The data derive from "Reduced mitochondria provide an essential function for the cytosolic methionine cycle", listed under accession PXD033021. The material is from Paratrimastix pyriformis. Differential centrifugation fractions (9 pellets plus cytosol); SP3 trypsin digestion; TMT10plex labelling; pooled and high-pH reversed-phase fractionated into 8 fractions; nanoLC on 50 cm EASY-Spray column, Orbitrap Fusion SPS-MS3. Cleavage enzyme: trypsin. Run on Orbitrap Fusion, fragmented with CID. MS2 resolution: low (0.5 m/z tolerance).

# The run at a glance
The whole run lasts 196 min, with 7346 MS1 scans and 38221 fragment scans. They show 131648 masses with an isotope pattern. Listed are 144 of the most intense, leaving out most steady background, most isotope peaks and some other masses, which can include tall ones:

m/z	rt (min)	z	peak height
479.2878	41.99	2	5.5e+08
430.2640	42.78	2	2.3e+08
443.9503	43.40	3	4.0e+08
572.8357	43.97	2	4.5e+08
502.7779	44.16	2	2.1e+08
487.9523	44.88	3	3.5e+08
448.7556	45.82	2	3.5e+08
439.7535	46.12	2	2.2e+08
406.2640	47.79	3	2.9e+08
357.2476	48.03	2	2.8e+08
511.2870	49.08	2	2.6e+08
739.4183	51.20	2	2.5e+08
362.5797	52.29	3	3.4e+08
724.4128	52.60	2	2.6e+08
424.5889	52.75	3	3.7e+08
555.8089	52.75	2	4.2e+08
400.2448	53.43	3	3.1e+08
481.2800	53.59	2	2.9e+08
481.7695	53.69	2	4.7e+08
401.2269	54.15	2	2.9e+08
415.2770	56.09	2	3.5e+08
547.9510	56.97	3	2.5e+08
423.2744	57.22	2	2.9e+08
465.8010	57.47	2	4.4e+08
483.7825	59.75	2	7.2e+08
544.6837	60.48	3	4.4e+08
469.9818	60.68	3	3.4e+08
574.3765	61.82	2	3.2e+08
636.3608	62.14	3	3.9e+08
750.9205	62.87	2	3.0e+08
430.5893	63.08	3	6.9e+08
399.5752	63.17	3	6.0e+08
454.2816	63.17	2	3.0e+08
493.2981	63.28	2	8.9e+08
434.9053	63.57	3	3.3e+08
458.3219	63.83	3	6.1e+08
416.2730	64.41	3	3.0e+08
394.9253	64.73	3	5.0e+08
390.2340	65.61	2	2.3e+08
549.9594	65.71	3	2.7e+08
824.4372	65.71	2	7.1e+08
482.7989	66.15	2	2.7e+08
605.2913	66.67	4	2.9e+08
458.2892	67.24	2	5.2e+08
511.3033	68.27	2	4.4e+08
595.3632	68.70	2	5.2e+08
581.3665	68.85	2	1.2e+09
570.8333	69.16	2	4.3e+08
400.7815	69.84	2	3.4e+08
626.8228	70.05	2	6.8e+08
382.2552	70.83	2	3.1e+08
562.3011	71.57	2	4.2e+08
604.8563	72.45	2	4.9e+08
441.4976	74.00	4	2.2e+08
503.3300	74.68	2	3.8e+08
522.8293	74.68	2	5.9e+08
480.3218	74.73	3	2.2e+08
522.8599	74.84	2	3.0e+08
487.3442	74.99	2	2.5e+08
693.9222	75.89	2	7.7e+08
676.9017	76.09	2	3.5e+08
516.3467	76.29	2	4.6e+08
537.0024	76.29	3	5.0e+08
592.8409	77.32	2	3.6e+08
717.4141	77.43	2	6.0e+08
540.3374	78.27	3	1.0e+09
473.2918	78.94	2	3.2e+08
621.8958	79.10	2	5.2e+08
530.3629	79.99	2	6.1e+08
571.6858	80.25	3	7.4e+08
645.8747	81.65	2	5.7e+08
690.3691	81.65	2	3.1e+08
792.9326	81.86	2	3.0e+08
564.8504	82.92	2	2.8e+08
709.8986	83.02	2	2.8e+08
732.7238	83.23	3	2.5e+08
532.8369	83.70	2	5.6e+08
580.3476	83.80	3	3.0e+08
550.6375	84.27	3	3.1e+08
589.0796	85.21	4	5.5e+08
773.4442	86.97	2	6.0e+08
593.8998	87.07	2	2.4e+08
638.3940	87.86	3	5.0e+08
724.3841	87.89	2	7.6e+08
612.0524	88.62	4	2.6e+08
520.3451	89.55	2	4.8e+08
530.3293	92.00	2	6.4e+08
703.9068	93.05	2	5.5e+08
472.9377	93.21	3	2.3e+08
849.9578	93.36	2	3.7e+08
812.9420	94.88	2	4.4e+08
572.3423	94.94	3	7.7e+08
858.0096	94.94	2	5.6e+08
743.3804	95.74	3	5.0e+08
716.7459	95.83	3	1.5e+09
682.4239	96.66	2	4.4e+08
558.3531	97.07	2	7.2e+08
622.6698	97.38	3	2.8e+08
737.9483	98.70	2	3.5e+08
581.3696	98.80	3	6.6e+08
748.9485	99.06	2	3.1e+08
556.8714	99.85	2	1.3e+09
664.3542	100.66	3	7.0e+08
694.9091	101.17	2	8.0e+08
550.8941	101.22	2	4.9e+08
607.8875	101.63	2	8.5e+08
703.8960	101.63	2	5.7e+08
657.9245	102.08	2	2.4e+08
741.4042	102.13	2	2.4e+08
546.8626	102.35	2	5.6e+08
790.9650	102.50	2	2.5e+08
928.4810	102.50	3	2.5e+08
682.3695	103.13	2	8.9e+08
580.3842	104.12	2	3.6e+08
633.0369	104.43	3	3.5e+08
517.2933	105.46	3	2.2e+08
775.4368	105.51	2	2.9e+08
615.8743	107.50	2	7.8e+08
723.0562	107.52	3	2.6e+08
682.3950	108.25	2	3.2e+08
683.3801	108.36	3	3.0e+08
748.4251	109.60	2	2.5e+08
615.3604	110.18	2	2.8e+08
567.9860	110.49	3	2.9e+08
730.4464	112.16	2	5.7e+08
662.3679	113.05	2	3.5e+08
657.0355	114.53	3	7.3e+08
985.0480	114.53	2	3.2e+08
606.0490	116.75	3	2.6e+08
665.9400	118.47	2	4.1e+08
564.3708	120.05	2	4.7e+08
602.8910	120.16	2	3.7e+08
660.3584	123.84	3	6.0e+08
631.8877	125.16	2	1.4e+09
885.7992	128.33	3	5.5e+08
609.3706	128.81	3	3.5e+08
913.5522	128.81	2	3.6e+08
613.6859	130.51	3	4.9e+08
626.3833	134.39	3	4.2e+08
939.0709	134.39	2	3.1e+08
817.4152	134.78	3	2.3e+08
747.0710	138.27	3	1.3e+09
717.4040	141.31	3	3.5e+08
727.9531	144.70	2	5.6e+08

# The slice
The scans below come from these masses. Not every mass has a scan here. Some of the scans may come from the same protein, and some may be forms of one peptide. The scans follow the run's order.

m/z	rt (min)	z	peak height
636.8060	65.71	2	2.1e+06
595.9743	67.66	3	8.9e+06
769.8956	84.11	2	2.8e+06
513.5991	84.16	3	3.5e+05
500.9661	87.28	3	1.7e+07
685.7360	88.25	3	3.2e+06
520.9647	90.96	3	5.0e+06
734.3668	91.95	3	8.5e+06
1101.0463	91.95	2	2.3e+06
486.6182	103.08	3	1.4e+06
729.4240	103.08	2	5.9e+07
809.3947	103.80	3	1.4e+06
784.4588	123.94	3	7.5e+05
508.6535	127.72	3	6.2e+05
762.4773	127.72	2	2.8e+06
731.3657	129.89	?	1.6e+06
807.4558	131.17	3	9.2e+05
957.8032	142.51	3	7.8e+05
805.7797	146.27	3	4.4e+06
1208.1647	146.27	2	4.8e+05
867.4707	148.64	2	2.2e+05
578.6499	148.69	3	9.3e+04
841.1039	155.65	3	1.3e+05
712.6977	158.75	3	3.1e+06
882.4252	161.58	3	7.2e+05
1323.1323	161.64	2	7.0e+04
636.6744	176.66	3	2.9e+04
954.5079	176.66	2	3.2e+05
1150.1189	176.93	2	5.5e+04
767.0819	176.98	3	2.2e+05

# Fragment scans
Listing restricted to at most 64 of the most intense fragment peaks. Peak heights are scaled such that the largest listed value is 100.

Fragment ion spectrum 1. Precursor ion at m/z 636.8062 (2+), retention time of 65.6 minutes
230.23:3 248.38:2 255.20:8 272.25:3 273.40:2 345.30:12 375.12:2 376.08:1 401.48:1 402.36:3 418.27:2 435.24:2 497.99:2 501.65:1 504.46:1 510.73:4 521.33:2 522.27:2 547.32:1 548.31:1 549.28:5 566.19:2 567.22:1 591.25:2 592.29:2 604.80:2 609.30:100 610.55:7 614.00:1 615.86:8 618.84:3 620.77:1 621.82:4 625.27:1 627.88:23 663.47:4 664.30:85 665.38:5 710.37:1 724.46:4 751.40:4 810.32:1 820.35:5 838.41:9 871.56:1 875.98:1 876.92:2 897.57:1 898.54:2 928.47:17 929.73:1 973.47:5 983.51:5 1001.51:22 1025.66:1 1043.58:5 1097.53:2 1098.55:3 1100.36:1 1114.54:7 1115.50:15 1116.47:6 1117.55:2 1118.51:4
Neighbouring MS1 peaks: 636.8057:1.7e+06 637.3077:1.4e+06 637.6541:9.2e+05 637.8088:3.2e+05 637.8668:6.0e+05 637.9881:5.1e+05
Ranking:
#1 [TMT6plex]-DGFDSSYPR: confident
Protein: Uncharacterized protein (PAPYR_177, A0ABQ8UVN8)
Peak annotations: 272.25 y2, 435.24 y3, 522.27 y4, 609.30 y5, 724.46 y6, 928.47 y8, 345.30 b1, 402.36 b2, 549.28 b3, 664.30 b4, 751.40 b5, 838.41 b6, 1001.51 b7, 1098.55 b8, 255.20 y2-NH3, 591.25 y5-H2O, 592.29 y5-NH3, 820.35 b6-H2O, 983.51 b7-H2O, 973.47 a7, 627.88 parent-H2O²⁺, 665.38 b4 iso1

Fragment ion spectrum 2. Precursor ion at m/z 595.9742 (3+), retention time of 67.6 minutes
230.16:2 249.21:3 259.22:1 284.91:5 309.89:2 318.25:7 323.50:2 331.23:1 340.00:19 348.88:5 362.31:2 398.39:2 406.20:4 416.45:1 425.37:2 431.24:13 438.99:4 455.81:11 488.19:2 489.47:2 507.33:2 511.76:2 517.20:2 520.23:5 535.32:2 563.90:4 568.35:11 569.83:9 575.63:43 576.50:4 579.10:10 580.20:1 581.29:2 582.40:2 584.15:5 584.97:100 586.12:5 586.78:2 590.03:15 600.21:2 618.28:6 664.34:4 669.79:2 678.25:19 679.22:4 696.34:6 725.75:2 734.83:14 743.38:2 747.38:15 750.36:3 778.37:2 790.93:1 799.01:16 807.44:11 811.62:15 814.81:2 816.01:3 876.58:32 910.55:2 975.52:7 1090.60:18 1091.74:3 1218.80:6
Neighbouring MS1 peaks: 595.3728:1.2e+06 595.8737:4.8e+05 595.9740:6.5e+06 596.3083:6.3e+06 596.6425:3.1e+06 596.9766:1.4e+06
Ranking:
#1 [TMT6plex]-RTMELDWMYRR: tentative
Protein: B30.2/SPRY domain-containing protein (PAPYR_8537, A0ABQ8UAF6), if the peptide is right
Peak annotations: 811.62 y5, 406.20 y5²⁺, 520.23 y7²⁺, 584.97 y8²⁺, 618.28 b3, 747.38 b4, 431.24 b5²⁺, 975.52 b6, 488.19 b6²⁺, 575.63 y8-H2O²⁺, 590.03 parent-H2O³⁺

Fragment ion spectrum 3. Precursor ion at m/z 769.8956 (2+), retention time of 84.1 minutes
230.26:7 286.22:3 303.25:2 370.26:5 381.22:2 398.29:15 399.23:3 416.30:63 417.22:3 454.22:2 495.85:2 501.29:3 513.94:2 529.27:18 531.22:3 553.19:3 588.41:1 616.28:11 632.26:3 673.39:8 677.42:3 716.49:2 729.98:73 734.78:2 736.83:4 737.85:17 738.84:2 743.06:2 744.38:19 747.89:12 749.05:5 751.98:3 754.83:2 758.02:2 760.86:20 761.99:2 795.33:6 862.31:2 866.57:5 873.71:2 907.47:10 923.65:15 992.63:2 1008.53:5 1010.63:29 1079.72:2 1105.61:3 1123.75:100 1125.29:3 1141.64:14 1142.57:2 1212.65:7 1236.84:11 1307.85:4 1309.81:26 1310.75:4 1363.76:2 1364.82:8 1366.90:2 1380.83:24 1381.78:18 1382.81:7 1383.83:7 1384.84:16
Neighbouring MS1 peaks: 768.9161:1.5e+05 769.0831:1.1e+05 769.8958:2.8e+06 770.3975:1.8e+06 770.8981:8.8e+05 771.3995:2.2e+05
Ranking:
#1 [TMT6plex]-PAMSGAYTDIAGR: confident
Protein: Transporter (PAPYR_9565, A0ABQ8U837)
Peak annotations: 303.25 y3, 416.30 y4, 531.22 y5, 632.26 y6, 795.33 y7, 866.57 y8, 923.65 y9, 1010.63 y10, 1141.64 y11, 1212.65 y12, 529.27 b3, 616.28 b4, 673.39 b5, 744.38 b6, 907.47 b7, 1008.53 b8, 1123.75 b9, 1236.84 b10, 1307.85 b11, 1364.82 b12, 286.22 y3-NH3, 992.63 y10-H2O, 1105.61 b9-H2O, 370.26 a2, 501.29 a3, 760.86 parent-H2O²⁺, 417.22 y4 iso1, 1142.57 y11 iso1

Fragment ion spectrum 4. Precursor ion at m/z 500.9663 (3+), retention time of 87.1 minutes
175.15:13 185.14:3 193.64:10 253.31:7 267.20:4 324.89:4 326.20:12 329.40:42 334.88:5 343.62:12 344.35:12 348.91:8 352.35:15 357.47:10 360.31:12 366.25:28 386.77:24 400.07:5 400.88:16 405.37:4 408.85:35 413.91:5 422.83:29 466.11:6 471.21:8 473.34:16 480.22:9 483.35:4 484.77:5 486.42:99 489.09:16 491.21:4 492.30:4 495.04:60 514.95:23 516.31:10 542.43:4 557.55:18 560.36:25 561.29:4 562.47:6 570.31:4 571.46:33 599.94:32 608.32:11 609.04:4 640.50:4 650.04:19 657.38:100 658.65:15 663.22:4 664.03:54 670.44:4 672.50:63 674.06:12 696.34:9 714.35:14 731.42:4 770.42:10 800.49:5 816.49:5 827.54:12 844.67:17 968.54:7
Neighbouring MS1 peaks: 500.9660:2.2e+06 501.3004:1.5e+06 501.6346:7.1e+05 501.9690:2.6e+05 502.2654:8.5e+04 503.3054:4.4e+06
Ranking:
#1 [TMT6plex]-RFPTLPSLGQR: confident
Protein: Long chain acyl-CoA synthetase 7 (PAPYR_5786, A0ABQ8UL13)
Peak annotations: 175.15 y1, 360.31 y3, 473.34 y4, 560.36 y5, 657.38 y6, 329.40 y6²⁺, 770.42 y7, 968.54 y9, 484.77 y9²⁺, 193.64 b1²⁺, 267.20 b2²⁺, 731.42 b4, 366.25 b4²⁺, 844.67 b5, 422.83 b5²⁺, 471.21 b6²⁺, 514.95 b7²⁺, 571.46 b8²⁺, 599.94 b9²⁺, 664.03 b10²⁺, 516.31 b2-NH3, 827.54 b5-NH3, 413.91 b5-H2O²⁺, 562.47 b8-H2O²⁺, 495.04 parent-H2O³⁺, 561.29 y5 iso1

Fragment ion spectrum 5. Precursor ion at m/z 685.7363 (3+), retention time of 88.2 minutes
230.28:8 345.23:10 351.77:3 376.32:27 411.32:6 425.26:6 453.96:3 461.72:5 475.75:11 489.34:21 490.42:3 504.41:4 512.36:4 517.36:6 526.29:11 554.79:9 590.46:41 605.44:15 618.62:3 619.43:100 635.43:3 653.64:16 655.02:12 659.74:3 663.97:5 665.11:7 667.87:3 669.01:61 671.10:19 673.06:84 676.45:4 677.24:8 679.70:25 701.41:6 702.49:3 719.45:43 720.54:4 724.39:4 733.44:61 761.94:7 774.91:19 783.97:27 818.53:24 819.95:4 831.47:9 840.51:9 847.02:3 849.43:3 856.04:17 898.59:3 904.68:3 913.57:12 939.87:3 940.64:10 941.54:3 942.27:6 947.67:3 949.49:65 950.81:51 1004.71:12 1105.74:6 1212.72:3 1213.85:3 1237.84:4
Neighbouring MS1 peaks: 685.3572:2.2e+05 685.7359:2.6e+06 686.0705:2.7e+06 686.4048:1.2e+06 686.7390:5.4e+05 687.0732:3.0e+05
Ranking:
#1 [TMT6plex]-DK[TMT6plex]FTTGEVETLK[TMT6plex]: confident
Protein: Intraflagellar transport protein 52 (PAPYR_10956, A0ABQ8UAJ7)
Peak annotations: 376.32 y1, 489.34 y2, 590.46 y3, 719.45 y4, 818.53 y5, 947.67 y6, 1004.71 y7, 1105.74 y8, 856.04 y11²⁺, 345.23 b1, 351.77 b2²⁺, 849.43 b3, 425.26 b3²⁺, 475.75 b4²⁺, 526.29 b5²⁺, 554.79 b6²⁺, 1237.84 b7, 619.43 b7²⁺, 669.01 b8²⁺, 733.44 b9²⁺, 783.97 b10²⁺, 840.51 b11²⁺, 701.41 y4-H2O, 847.02 y11-H2O²⁺, 724.39 b9-H2O²⁺, 774.91 b10-H2O²⁺, 831.47 b11-H2O²⁺ or b3-H2O, 679.70 parent-H2O³⁺, 490.42 y2 iso1, 720.54 y4 iso1

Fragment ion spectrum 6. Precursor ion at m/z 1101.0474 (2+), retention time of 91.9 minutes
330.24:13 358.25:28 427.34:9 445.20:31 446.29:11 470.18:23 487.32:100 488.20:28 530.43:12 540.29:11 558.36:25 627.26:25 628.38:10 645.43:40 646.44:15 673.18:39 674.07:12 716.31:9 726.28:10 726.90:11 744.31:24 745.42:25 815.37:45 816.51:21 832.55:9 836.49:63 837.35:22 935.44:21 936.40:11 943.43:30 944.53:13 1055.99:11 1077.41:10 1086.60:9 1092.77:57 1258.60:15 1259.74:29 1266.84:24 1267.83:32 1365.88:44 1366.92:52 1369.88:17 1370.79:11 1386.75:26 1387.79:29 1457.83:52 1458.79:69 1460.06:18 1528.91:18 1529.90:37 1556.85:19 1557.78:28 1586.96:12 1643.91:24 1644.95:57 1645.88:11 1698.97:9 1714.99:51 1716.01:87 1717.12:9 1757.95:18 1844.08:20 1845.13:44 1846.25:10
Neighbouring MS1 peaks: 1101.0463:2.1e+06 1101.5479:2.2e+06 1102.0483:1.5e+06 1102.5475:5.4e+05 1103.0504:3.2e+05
Ranking:
#1 [TMT6plex]-QSLSVAQC[Carbamidomethyl]YVYGEPSQR: confident
Protein: Long chain acyl-CoA synthetase 7 (PAPYR_5786, A0ABQ8UL13)
Peak annotations: 487.32 y4, 673.18 y6, 836.49 y7, 935.44 y8, 1258.60 y10, 1386.75 y11, 1457.83 y12, 1556.85 y13, 1643.91 y14, 1844.08 y16, 358.25 b1, 445.20 b2, 558.36 b3, 645.43 b4, 744.31 b5, 815.37 b6, 943.43 b7, 1266.84 b9, 1365.88 b10, 1528.91 b11, 1714.99 b13, 427.34 b2-H2O, 540.29 b3-H2O, 627.26 b4-H2O, 1086.60 b8-NH3, 330.24 a1, 530.43 a3, 446.29 b2 iso1, 488.20 y4 iso1, 646.44 b4 iso1, 674.07 y6 iso1, 816.51 b6 iso1, 837.35 y7 iso1, 936.40 y8 iso1, 944.53 b7 iso1

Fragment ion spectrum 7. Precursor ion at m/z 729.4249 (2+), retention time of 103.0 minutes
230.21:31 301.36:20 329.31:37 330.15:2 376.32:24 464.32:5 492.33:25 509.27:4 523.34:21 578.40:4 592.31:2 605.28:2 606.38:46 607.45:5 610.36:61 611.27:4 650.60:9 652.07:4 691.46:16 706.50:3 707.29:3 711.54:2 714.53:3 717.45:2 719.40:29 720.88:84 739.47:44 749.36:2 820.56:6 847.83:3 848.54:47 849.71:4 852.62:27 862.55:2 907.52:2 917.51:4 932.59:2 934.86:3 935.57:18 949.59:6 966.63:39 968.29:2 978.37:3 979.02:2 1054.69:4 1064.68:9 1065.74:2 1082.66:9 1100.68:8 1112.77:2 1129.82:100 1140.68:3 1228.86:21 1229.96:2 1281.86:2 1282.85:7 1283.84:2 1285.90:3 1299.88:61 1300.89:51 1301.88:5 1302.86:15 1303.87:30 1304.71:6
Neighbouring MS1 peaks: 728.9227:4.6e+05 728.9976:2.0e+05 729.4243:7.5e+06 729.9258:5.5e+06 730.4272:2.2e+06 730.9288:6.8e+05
Ranking:
#1 [TMT6plex]-VYNIESFK[TMT6plex]: confident
Protein: Long chain acyl-CoA synthetase 7 (PAPYR_5786, A0ABQ8UL13)
Peak annotations: 376.32 y1, 523.34 y2, 610.36 y3, 739.47 y4, 852.62 y5, 966.63 y6, 1129.82 y7, 329.31 b1, 492.33 b2, 606.38 b3, 719.40 b4, 848.54 b5, 935.57 b6, 1082.66 b7, 949.59 y6-NH3, 917.51 b6-H2O, 1064.68 b7-H2O, 301.36 a1, 464.32 a2, 578.40 a3, 691.46 a4, 820.56 a5, 907.52 a6, 1054.69 a7, 720.88 parent-H2O²⁺, 607.45 b3 iso1, 611.27 y3 iso1, 849.71 b5 iso1

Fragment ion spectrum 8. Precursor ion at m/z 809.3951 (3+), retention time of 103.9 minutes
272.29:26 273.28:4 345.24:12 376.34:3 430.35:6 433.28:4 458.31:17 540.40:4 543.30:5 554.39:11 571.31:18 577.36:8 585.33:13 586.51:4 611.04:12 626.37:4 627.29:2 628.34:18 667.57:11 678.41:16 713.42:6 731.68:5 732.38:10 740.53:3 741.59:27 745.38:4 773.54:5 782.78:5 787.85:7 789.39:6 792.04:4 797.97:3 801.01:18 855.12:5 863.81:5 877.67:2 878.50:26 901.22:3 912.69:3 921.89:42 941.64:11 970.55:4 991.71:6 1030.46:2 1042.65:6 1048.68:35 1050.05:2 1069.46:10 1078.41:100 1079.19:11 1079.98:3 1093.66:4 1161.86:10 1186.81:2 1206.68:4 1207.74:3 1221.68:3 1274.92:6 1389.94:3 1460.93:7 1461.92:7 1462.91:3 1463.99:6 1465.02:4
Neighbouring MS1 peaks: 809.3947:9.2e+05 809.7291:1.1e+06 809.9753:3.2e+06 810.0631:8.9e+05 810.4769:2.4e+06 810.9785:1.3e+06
Ranking:
#1 [TMT6plex]-LPADDNDHLLETYDPTDPR: confident
Protein: Long chain acyl-CoA synthetase 7 (PAPYR_5786, A0ABQ8UL13)
Peak annotations: 272.29 y2, 585.33 y5, 1093.66 y9, 1206.68 y10, 901.22 y15²⁺, 1042.65 y18²⁺, 626.37 b4, 741.59 b5, 970.55 b7, 554.39 b8²⁺, 611.04 b9²⁺, 667.57 b10²⁺, 782.78 b12²⁺, 921.89 b14²⁺, 1078.41 b17²⁺, 1069.46 b17-H2O²⁺ or b17-NH3²⁺, 586.51 y5 iso1, 1207.74 y10 iso1

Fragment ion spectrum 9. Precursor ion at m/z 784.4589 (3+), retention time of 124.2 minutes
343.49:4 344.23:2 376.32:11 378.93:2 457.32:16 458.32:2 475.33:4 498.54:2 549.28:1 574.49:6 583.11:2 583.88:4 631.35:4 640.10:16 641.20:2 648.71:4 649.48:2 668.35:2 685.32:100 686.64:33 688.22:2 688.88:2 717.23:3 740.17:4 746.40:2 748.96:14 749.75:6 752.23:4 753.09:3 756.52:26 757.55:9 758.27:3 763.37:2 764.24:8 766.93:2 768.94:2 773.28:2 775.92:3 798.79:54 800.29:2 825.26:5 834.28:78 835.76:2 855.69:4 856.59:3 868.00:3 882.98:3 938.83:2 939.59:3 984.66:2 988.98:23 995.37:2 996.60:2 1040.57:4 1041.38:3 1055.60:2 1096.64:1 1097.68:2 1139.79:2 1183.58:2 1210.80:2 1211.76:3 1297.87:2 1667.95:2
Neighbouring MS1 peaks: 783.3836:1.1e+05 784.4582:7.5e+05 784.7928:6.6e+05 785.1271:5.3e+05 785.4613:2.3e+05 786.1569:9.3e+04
Ranking:
#1 [TMT6plex]-NLPPESQTSLAEVAPLVK[TMT6plex]: confident
Protein: Transporter (PAPYR_9565, A0ABQ8U837)
Peak annotations: 376.32 y1, 475.33 y2, 685.32 y4, 343.49 y4²⁺, 756.52 y5, 855.69 y6, 984.66 y7, 1055.60 y8, 344.23 b1, 457.32 b2, 1096.64 b8, 1183.58 b9, 748.96 b12²⁺, 798.79 b13²⁺, 834.28 b14²⁺, 988.98 b17²⁺, 763.37 b5-NH3, 640.10 b10-H2O²⁺, 757.55 y5 iso1, 856.59 y6 iso1

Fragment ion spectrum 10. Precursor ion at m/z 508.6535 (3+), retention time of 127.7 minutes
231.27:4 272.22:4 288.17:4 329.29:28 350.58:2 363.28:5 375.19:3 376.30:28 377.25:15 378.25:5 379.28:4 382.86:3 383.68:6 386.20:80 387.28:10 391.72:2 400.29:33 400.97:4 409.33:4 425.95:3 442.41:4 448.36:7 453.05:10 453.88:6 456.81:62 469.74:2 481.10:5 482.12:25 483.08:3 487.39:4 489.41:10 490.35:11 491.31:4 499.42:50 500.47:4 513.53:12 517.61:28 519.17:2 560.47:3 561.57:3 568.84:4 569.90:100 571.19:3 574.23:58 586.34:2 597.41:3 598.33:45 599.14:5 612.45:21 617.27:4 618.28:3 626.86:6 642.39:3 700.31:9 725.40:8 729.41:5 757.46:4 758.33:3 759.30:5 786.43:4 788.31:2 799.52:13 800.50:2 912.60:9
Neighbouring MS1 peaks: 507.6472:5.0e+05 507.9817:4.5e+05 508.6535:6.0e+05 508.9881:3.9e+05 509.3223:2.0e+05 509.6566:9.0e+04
Ranking:
#1 [TMT6plex]-LSGVNVLILGGPR: confident
Protein: Intraflagellar transport protein 52 (PAPYR_10956, A0ABQ8UAJ7)
Peak annotations: 272.22 y2, 329.29 y3, 386.20 y4, 499.42 y5, 612.45 y6, 725.40 y7, 363.28 y7²⁺, 487.39 b3, 586.34 b4, 700.31 b5, 799.52 b6, 400.29 b6²⁺, 912.60 b7, 456.81 b7²⁺, 513.53 b8²⁺, 569.90 b9²⁺, 598.33 b10²⁺, 387.28 y4 iso1, 500.47 y5 iso1, 800.50 b6 iso1

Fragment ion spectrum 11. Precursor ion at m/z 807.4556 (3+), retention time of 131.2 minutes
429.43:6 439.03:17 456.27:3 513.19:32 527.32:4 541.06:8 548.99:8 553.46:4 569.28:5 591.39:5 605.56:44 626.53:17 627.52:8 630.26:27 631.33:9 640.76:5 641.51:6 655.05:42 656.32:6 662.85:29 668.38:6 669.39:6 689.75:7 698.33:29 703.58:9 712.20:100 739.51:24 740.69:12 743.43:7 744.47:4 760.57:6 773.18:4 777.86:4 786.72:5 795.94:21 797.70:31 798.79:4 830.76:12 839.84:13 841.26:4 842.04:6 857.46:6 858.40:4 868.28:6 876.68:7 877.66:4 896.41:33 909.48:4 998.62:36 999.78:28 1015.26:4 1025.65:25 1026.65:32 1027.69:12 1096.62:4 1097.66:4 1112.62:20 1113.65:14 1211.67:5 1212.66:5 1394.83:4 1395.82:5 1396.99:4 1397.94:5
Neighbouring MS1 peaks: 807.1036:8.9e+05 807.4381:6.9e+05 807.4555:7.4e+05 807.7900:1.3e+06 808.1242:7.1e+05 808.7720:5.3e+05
Ranking:
#1 [TMT6plex]-LLAVIHFGEVNPSAIPETGAR: confident
Protein: Long chain acyl-CoA synthetase 7 (PAPYR_5786, A0ABQ8UL13)
Peak annotations: 630.26 y6, 743.43 y7, 998.62 y10, 1112.62 y11, 1211.67 y12, 1397.94 y14, 773.18 y15²⁺, 456.27 b2, 527.32 b3, 626.53 b4, 739.51 b5, 876.68 b6, 439.03 b6²⁺, 541.06 b8²⁺, 605.56 b9²⁺, 655.05 b10²⁺, 712.20 b11²⁺, 760.57 b12²⁺, 839.84 b14²⁺, 896.41 b15²⁺, 830.76 b14-H2O²⁺, 627.52 b4 iso1, 631.33 y6 iso1, 740.69 b5 iso1, 744.47 y7 iso1, 877.66 b6 iso1, 999.78 y10 iso1, 1113.65 y11 iso1

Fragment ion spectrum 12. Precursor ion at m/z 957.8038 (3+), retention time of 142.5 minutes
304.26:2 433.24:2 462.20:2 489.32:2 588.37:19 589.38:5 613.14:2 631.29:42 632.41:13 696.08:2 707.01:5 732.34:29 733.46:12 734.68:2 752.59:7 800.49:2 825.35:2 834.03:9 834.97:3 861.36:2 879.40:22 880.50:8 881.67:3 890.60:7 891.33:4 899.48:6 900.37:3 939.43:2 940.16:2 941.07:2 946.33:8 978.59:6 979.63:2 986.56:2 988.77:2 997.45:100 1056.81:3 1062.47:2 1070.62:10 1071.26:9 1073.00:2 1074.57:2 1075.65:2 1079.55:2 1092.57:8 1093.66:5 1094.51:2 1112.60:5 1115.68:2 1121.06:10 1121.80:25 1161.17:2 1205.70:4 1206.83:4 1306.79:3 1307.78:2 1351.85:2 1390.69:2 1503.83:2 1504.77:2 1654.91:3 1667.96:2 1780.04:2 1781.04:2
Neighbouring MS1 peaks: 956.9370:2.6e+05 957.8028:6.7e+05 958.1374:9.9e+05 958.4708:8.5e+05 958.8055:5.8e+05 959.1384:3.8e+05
Ranking:
#1 [TMT6plex]-SATVPDVSEDC[Carbamidomethyl]LYLNVFTPTEER: confident
Protein: Carboxylesterase family protein (PAPYR_9605, A0ABQ8U7Z7)
Peak annotations: 304.26 y2, 433.24 y3, 631.29 y5, 732.34 y6, 879.40 y7, 978.59 y8, 1092.57 y9, 1205.70 y10, 489.32 b3, 588.37 b4, 800.49 b6, 899.48 b7, 986.56 b8, 1390.69 b11, 696.08 b11²⁺, 1503.83 b12, 752.59 b12²⁺, 834.03 b13²⁺, 890.60 b14²⁺, 997.45 b16²⁺, 1070.62 b17²⁺, 1121.06 b18²⁺, 861.36 y7-H2O, 1074.57 y9-H2O, 589.38 b4 iso1, 632.41 y5 iso1, 733.46 y6 iso1, 880.50 y7 iso1, 900.37 b7 iso1, 979.63 y8 iso1, 1093.66 y9 iso1, 1206.83 y10 iso1, 1504.77 b12 iso1

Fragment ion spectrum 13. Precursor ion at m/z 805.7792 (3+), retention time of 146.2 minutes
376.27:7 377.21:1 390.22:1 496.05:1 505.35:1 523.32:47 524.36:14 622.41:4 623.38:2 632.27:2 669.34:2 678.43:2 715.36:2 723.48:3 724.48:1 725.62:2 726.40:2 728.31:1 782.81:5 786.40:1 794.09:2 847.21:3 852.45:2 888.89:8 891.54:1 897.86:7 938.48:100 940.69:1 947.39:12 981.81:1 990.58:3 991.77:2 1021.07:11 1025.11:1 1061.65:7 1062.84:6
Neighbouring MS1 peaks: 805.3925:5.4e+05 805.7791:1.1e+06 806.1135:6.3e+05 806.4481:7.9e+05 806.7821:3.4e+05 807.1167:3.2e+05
Ranking:
#1 [TMT6plex]-LAQGEYVAPEYLETVFK[TMT6plex]: confident
Protein: Long chain acyl-CoA synthetase 7 (PAPYR_5786, A0ABQ8UL13)
Peak annotations: 376.27 y1, 523.32 y2, 622.41 y3, 723.48 y4, 852.45 y5, 990.58 b7, 1061.65 b8, 847.21 b13²⁺, 947.39 b15²⁺, 938.48 b15-H2O²⁺, 888.89 b14-H2O²⁺ or b14-NH3²⁺, 377.21 y1 iso1, 623.38 y3 iso1, 724.48 y4 iso1, 991.77 b7 iso1

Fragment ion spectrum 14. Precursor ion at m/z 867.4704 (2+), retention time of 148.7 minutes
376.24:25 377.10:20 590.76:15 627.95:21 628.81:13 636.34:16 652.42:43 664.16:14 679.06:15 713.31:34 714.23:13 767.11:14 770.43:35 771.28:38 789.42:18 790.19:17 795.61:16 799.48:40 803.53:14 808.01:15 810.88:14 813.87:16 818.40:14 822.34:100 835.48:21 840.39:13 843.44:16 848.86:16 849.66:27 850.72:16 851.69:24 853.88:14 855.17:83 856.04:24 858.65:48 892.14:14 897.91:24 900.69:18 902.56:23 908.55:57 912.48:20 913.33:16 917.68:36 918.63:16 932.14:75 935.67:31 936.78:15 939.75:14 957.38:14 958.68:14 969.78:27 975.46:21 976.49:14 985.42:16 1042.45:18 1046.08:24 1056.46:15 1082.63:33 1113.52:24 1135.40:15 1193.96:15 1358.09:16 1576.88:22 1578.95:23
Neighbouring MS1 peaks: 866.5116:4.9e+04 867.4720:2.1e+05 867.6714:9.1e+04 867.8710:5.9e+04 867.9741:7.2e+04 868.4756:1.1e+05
Ranking:
#1 [TMT6plex]-FFQFLGEMEK[TMT6plex]: confident
Protein: COMM domain-containing protein (PAPYR_2363, A0ABQ8UVB6)
Peak annotations: 376.24 y1, 636.34 y3, 822.34 y5, 935.67 y6, 1082.63 y7, 652.42 b3, 799.48 b4, 912.48 b5, 969.78 b6, 858.65 parent-H2O²⁺, 936.78 y6 iso1

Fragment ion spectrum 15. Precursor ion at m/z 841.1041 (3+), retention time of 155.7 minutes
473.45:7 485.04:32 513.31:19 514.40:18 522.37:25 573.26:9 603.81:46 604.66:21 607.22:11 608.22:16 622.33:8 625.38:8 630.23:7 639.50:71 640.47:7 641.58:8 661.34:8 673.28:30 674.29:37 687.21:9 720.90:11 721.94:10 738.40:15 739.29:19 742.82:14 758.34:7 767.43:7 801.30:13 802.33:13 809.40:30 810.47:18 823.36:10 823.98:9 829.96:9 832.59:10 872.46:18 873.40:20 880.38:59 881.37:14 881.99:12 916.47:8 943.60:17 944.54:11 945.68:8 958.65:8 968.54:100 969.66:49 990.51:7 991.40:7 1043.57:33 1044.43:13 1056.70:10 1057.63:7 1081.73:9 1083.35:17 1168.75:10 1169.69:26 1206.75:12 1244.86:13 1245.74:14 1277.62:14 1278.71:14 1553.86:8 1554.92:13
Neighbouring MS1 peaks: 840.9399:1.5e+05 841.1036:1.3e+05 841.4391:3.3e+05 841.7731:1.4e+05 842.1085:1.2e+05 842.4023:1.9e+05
Ranking:
#1 [TMT6plex]-FSSTDIYYAYLPLAHVFER: confident
Protein: Long chain acyl-CoA synthetase 7 (PAPYR_5786, A0ABQ8UL13)
Peak annotations: 687.21 y5, 758.34 y6, 968.54 y8, 485.04 y8²⁺, 1081.73 y9, 1244.86 y10, 767.43 b5, 880.38 b6, 1043.57 b7, 1206.75 b8, 603.81 b8²⁺, 1277.62 b9, 639.50 b9²⁺, 720.90 b10²⁺, 1553.86 b11, 630.23 b9-H2O²⁺, 881.37 b6 iso1, 969.66 y8 iso1, 1044.43 b7 iso1, 1278.71 b9 iso1

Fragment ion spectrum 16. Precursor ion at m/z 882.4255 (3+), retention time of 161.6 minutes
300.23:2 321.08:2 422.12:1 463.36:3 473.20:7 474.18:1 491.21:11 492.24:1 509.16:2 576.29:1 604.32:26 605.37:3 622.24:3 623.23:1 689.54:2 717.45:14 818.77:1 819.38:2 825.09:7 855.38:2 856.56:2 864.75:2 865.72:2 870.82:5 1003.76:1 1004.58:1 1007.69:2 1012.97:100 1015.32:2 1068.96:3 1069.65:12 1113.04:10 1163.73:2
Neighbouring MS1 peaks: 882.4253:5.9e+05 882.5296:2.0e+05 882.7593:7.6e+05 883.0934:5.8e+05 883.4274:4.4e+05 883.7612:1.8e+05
Ranking:
#1 [Acetyl]-MFTSLPSQSLIDDAEIPMVEHSR: fairly confident
Protein: Carboxylesterase family protein (PAPYR_9605, A0ABQ8U7Z7)
Peak annotations: 855.38 y7, 856.56 y15²⁺, 1012.97 y18²⁺, 1068.96 y19²⁺, 1113.04 y20²⁺, 825.09 y22³⁺, 622.24 b5, 491.21 b4-H2O, 604.32 b5-H2O, 492.24 b4-H2O iso1, 605.37 b5-H2O iso1, 623.23 b5 iso1

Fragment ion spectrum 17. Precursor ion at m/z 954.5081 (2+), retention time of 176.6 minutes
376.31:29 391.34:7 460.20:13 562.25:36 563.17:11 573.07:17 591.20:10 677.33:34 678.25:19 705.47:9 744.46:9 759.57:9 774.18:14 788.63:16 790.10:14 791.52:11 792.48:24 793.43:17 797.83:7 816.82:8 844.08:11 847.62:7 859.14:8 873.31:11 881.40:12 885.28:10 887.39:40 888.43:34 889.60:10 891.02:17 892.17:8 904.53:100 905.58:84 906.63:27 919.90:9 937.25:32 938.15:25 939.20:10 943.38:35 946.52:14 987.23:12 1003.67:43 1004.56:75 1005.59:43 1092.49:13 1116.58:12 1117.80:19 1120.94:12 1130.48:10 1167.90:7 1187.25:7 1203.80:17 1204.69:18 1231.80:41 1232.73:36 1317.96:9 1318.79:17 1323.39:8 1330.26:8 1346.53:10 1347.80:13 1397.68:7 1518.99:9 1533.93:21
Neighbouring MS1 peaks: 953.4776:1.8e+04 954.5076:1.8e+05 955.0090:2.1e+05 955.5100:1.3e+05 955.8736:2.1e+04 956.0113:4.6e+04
Ranking:
#1 [Acetyl]-SNFSLNSLVNLDWK[TMT6plex]: confident
Protein: COMM domain-containing protein (PAPYR_2363, A0ABQ8UVB6)
Peak annotations: 376.31 y1, 562.25 y2, 677.33 y3, 904.53 y5, 1003.67 y6, 1116.58 y7, 1203.80 y8, 1317.96 y9, 759.57 y11²⁺, 391.34 b3, 591.20 b5, 705.47 b6, 792.48 b7, 1004.56 b9, 1231.80 b11, 1346.53 b12, 460.20 b4-H2O, 563.17 y2 iso1, 678.25 y3 iso1, 1005.59 b9 iso1, 1232.73 b11 iso1

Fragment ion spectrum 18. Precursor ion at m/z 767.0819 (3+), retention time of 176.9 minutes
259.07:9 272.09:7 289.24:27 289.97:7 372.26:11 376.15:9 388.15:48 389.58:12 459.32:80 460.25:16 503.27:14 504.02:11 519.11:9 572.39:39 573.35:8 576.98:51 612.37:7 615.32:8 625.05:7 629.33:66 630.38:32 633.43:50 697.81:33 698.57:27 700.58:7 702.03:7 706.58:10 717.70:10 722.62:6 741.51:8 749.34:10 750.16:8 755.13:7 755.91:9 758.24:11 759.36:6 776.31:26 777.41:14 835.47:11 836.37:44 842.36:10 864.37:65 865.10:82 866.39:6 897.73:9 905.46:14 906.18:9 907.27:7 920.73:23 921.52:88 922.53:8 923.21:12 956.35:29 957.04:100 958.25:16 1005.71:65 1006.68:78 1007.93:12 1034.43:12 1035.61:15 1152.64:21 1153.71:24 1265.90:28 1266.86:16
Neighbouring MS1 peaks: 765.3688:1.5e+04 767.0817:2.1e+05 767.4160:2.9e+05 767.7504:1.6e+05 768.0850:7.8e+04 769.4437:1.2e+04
Ranking:
#1 [TMT6plex]-LGTNINYFLEEFGIAVNR: confident
Protein: Intraflagellar transport protein 52 (PAPYR_10956, A0ABQ8UAJ7)
Peak annotations: 289.24 y2, 388.15 y3, 459.32 y4, 572.39 y5, 629.33 y6, 776.31 y7, 905.46 y8, 1034.43 y9, 615.32 b4, 842.36 b6, 1005.71 b7, 1152.64 b8, 1265.90 b9, 633.43 b9²⁺, 697.81 b10²⁺, 836.37 b12²⁺, 864.37 b13²⁺, 956.35 b15²⁺, 272.09 y2-NH3, 612.37 y6-NH3, 372.26 a2, 700.58 a5, 460.25 y4 iso1, 573.35 y5 iso1, 630.38 y6 iso1, 777.41 y7 iso1, 1266.86 b9 iso1

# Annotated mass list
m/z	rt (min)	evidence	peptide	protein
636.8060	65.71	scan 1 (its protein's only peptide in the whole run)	[TMT6plex]-DGFDSSYPR	Uncharacterized protein (A0ABQ8UVN8) (rests on one peptide)
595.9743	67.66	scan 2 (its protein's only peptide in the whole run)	[TMT6plex]-RTMELDWMYRR (only a guess)	B30.2/SPRY domain-containing protein (A0ABQ8UAF6), if the peptide is right (rests on one peptide)
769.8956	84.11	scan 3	[TMT6plex]-PAMSGAYTDIAGR	Transporter (A0ABQ8U837)
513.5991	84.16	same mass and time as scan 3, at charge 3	[TMT6plex]-PAMSGAYTDIAGR	Transporter (A0ABQ8U837)
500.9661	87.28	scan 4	[TMT6plex]-RFPTLPSLGQR	Long chain acyl-CoA synthetase 7 (A0ABQ8UL13)
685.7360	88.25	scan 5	[TMT6plex]-DK[TMT6plex]FTTGEVETLK[TMT6plex]	Intraflagellar transport protein 52 (A0ABQ8UAJ7)
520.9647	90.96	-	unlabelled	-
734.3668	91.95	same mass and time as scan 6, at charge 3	[TMT6plex]-QSLSVAQC[Carbamidomethyl]YVYGEPSQR	Long chain acyl-CoA synthetase 7 (A0ABQ8UL13)
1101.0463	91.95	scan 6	[TMT6plex]-QSLSVAQC[Carbamidomethyl]YVYGEPSQR	Long chain acyl-CoA synthetase 7 (A0ABQ8UL13)
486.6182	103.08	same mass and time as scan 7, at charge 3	[TMT6plex]-VYNIESFK[TMT6plex]	Long chain acyl-CoA synthetase 7 (A0ABQ8UL13)
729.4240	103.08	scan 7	[TMT6plex]-VYNIESFK[TMT6plex]	Long chain acyl-CoA synthetase 7 (A0ABQ8UL13)
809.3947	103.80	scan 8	[TMT6plex]-LPADDNDHLLETYDPTDPR	Long chain acyl-CoA synthetase 7 (A0ABQ8UL13)
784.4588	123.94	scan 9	[TMT6plex]-NLPPESQTSLAEVAPLVK[TMT6plex]	Transporter (A0ABQ8U837)
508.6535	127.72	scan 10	[TMT6plex]-LSGVNVLILGGPR	Intraflagellar transport protein 52 (A0ABQ8UAJ7)
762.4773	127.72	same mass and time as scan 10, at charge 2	[TMT6plex]-LSGVNVLILGGPR	Intraflagellar transport protein 52 (A0ABQ8UAJ7)
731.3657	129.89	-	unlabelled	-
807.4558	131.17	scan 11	[TMT6plex]-LLAVIHFGEVNPSAIPETGAR	Long chain acyl-CoA synthetase 7 (A0ABQ8UL13)
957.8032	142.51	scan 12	[TMT6plex]-SATVPDVSEDC[Carbamidomethyl]LYLNVFTPTEER	Carboxylesterase family protein (A0ABQ8U7Z7)
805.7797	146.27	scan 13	[TMT6plex]-LAQGEYVAPEYLETVFK[TMT6plex]	Long chain acyl-CoA synthetase 7 (A0ABQ8UL13)
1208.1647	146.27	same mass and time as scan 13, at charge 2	[TMT6plex]-LAQGEYVAPEYLETVFK[TMT6plex]	Long chain acyl-CoA synthetase 7 (A0ABQ8UL13)
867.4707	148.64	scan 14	[TMT6plex]-FFQFLGEMEK[TMT6plex]	COMM domain-containing protein (A0ABQ8UVB6)
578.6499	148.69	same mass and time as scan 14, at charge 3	[TMT6plex]-FFQFLGEMEK[TMT6plex]	COMM domain-containing protein (A0ABQ8UVB6)
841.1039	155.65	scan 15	[TMT6plex]-FSSTDIYYAYLPLAHVFER	Long chain acyl-CoA synthetase 7 (A0ABQ8UL13)
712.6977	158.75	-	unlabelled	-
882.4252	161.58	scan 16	[Acetyl]-MFTSLPSQSLIDDAEIPMVEHSR	Carboxylesterase family protein (A0ABQ8U7Z7)
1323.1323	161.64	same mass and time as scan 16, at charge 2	[Acetyl]-MFTSLPSQSLIDDAEIPMVEHSR	Carboxylesterase family protein (A0ABQ8U7Z7)
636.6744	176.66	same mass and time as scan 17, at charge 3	[Acetyl]-SNFSLNSLVNLDWK[TMT6plex]	COMM domain-containing protein (A0ABQ8UVB6)
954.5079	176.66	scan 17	[Acetyl]-SNFSLNSLVNLDWK[TMT6plex]	COMM domain-containing protein (A0ABQ8UVB6)
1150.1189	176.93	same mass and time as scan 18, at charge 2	[TMT6plex]-LGTNINYFLEEFGIAVNR	Intraflagellar transport protein 52 (A0ABQ8UAJ7)
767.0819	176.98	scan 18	[TMT6plex]-LGTNINYFLEEFGIAVNR	Intraflagellar transport protein 52 (A0ABQ8UAJ7)

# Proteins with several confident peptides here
- Scans 3 and 9: 2 peptides of Transporter (PAPYR_9565, A0ABQ8U837). These scans cover residues 769-786 and 1131-1143 of its 1211 residues.
- Scans 4, 6, 7, 8, 11, 13 and 15: 7 peptides of Long chain acyl-CoA synthetase 7 (PAPYR_5786, A0ABQ8UL13). These scans cover residues 38-48, 157-177, 183-201, 227-234, 290-308 and 550-583 of its 722 residues.
- Scans 5, 10 and 18: 3 peptides of Intraflagellar transport protein 52 (PAPYR_10956, A0ABQ8UAJ7). These scans cover residues 62-86 and 107-124 of its 365 residues.
- Scans 12 and 16: 2 peptides of Carboxylesterase family protein (PAPYR_9605, A0ABQ8U7Z7). These scans cover residues 1-23 and 130-152 of its 709 residues.
- Scans 14 and 17: 2 peptides of COMM domain-containing protein (PAPYR_2363, A0ABQ8UVB6). These scans cover residues 2-15 and 54-63 of its 72 residues.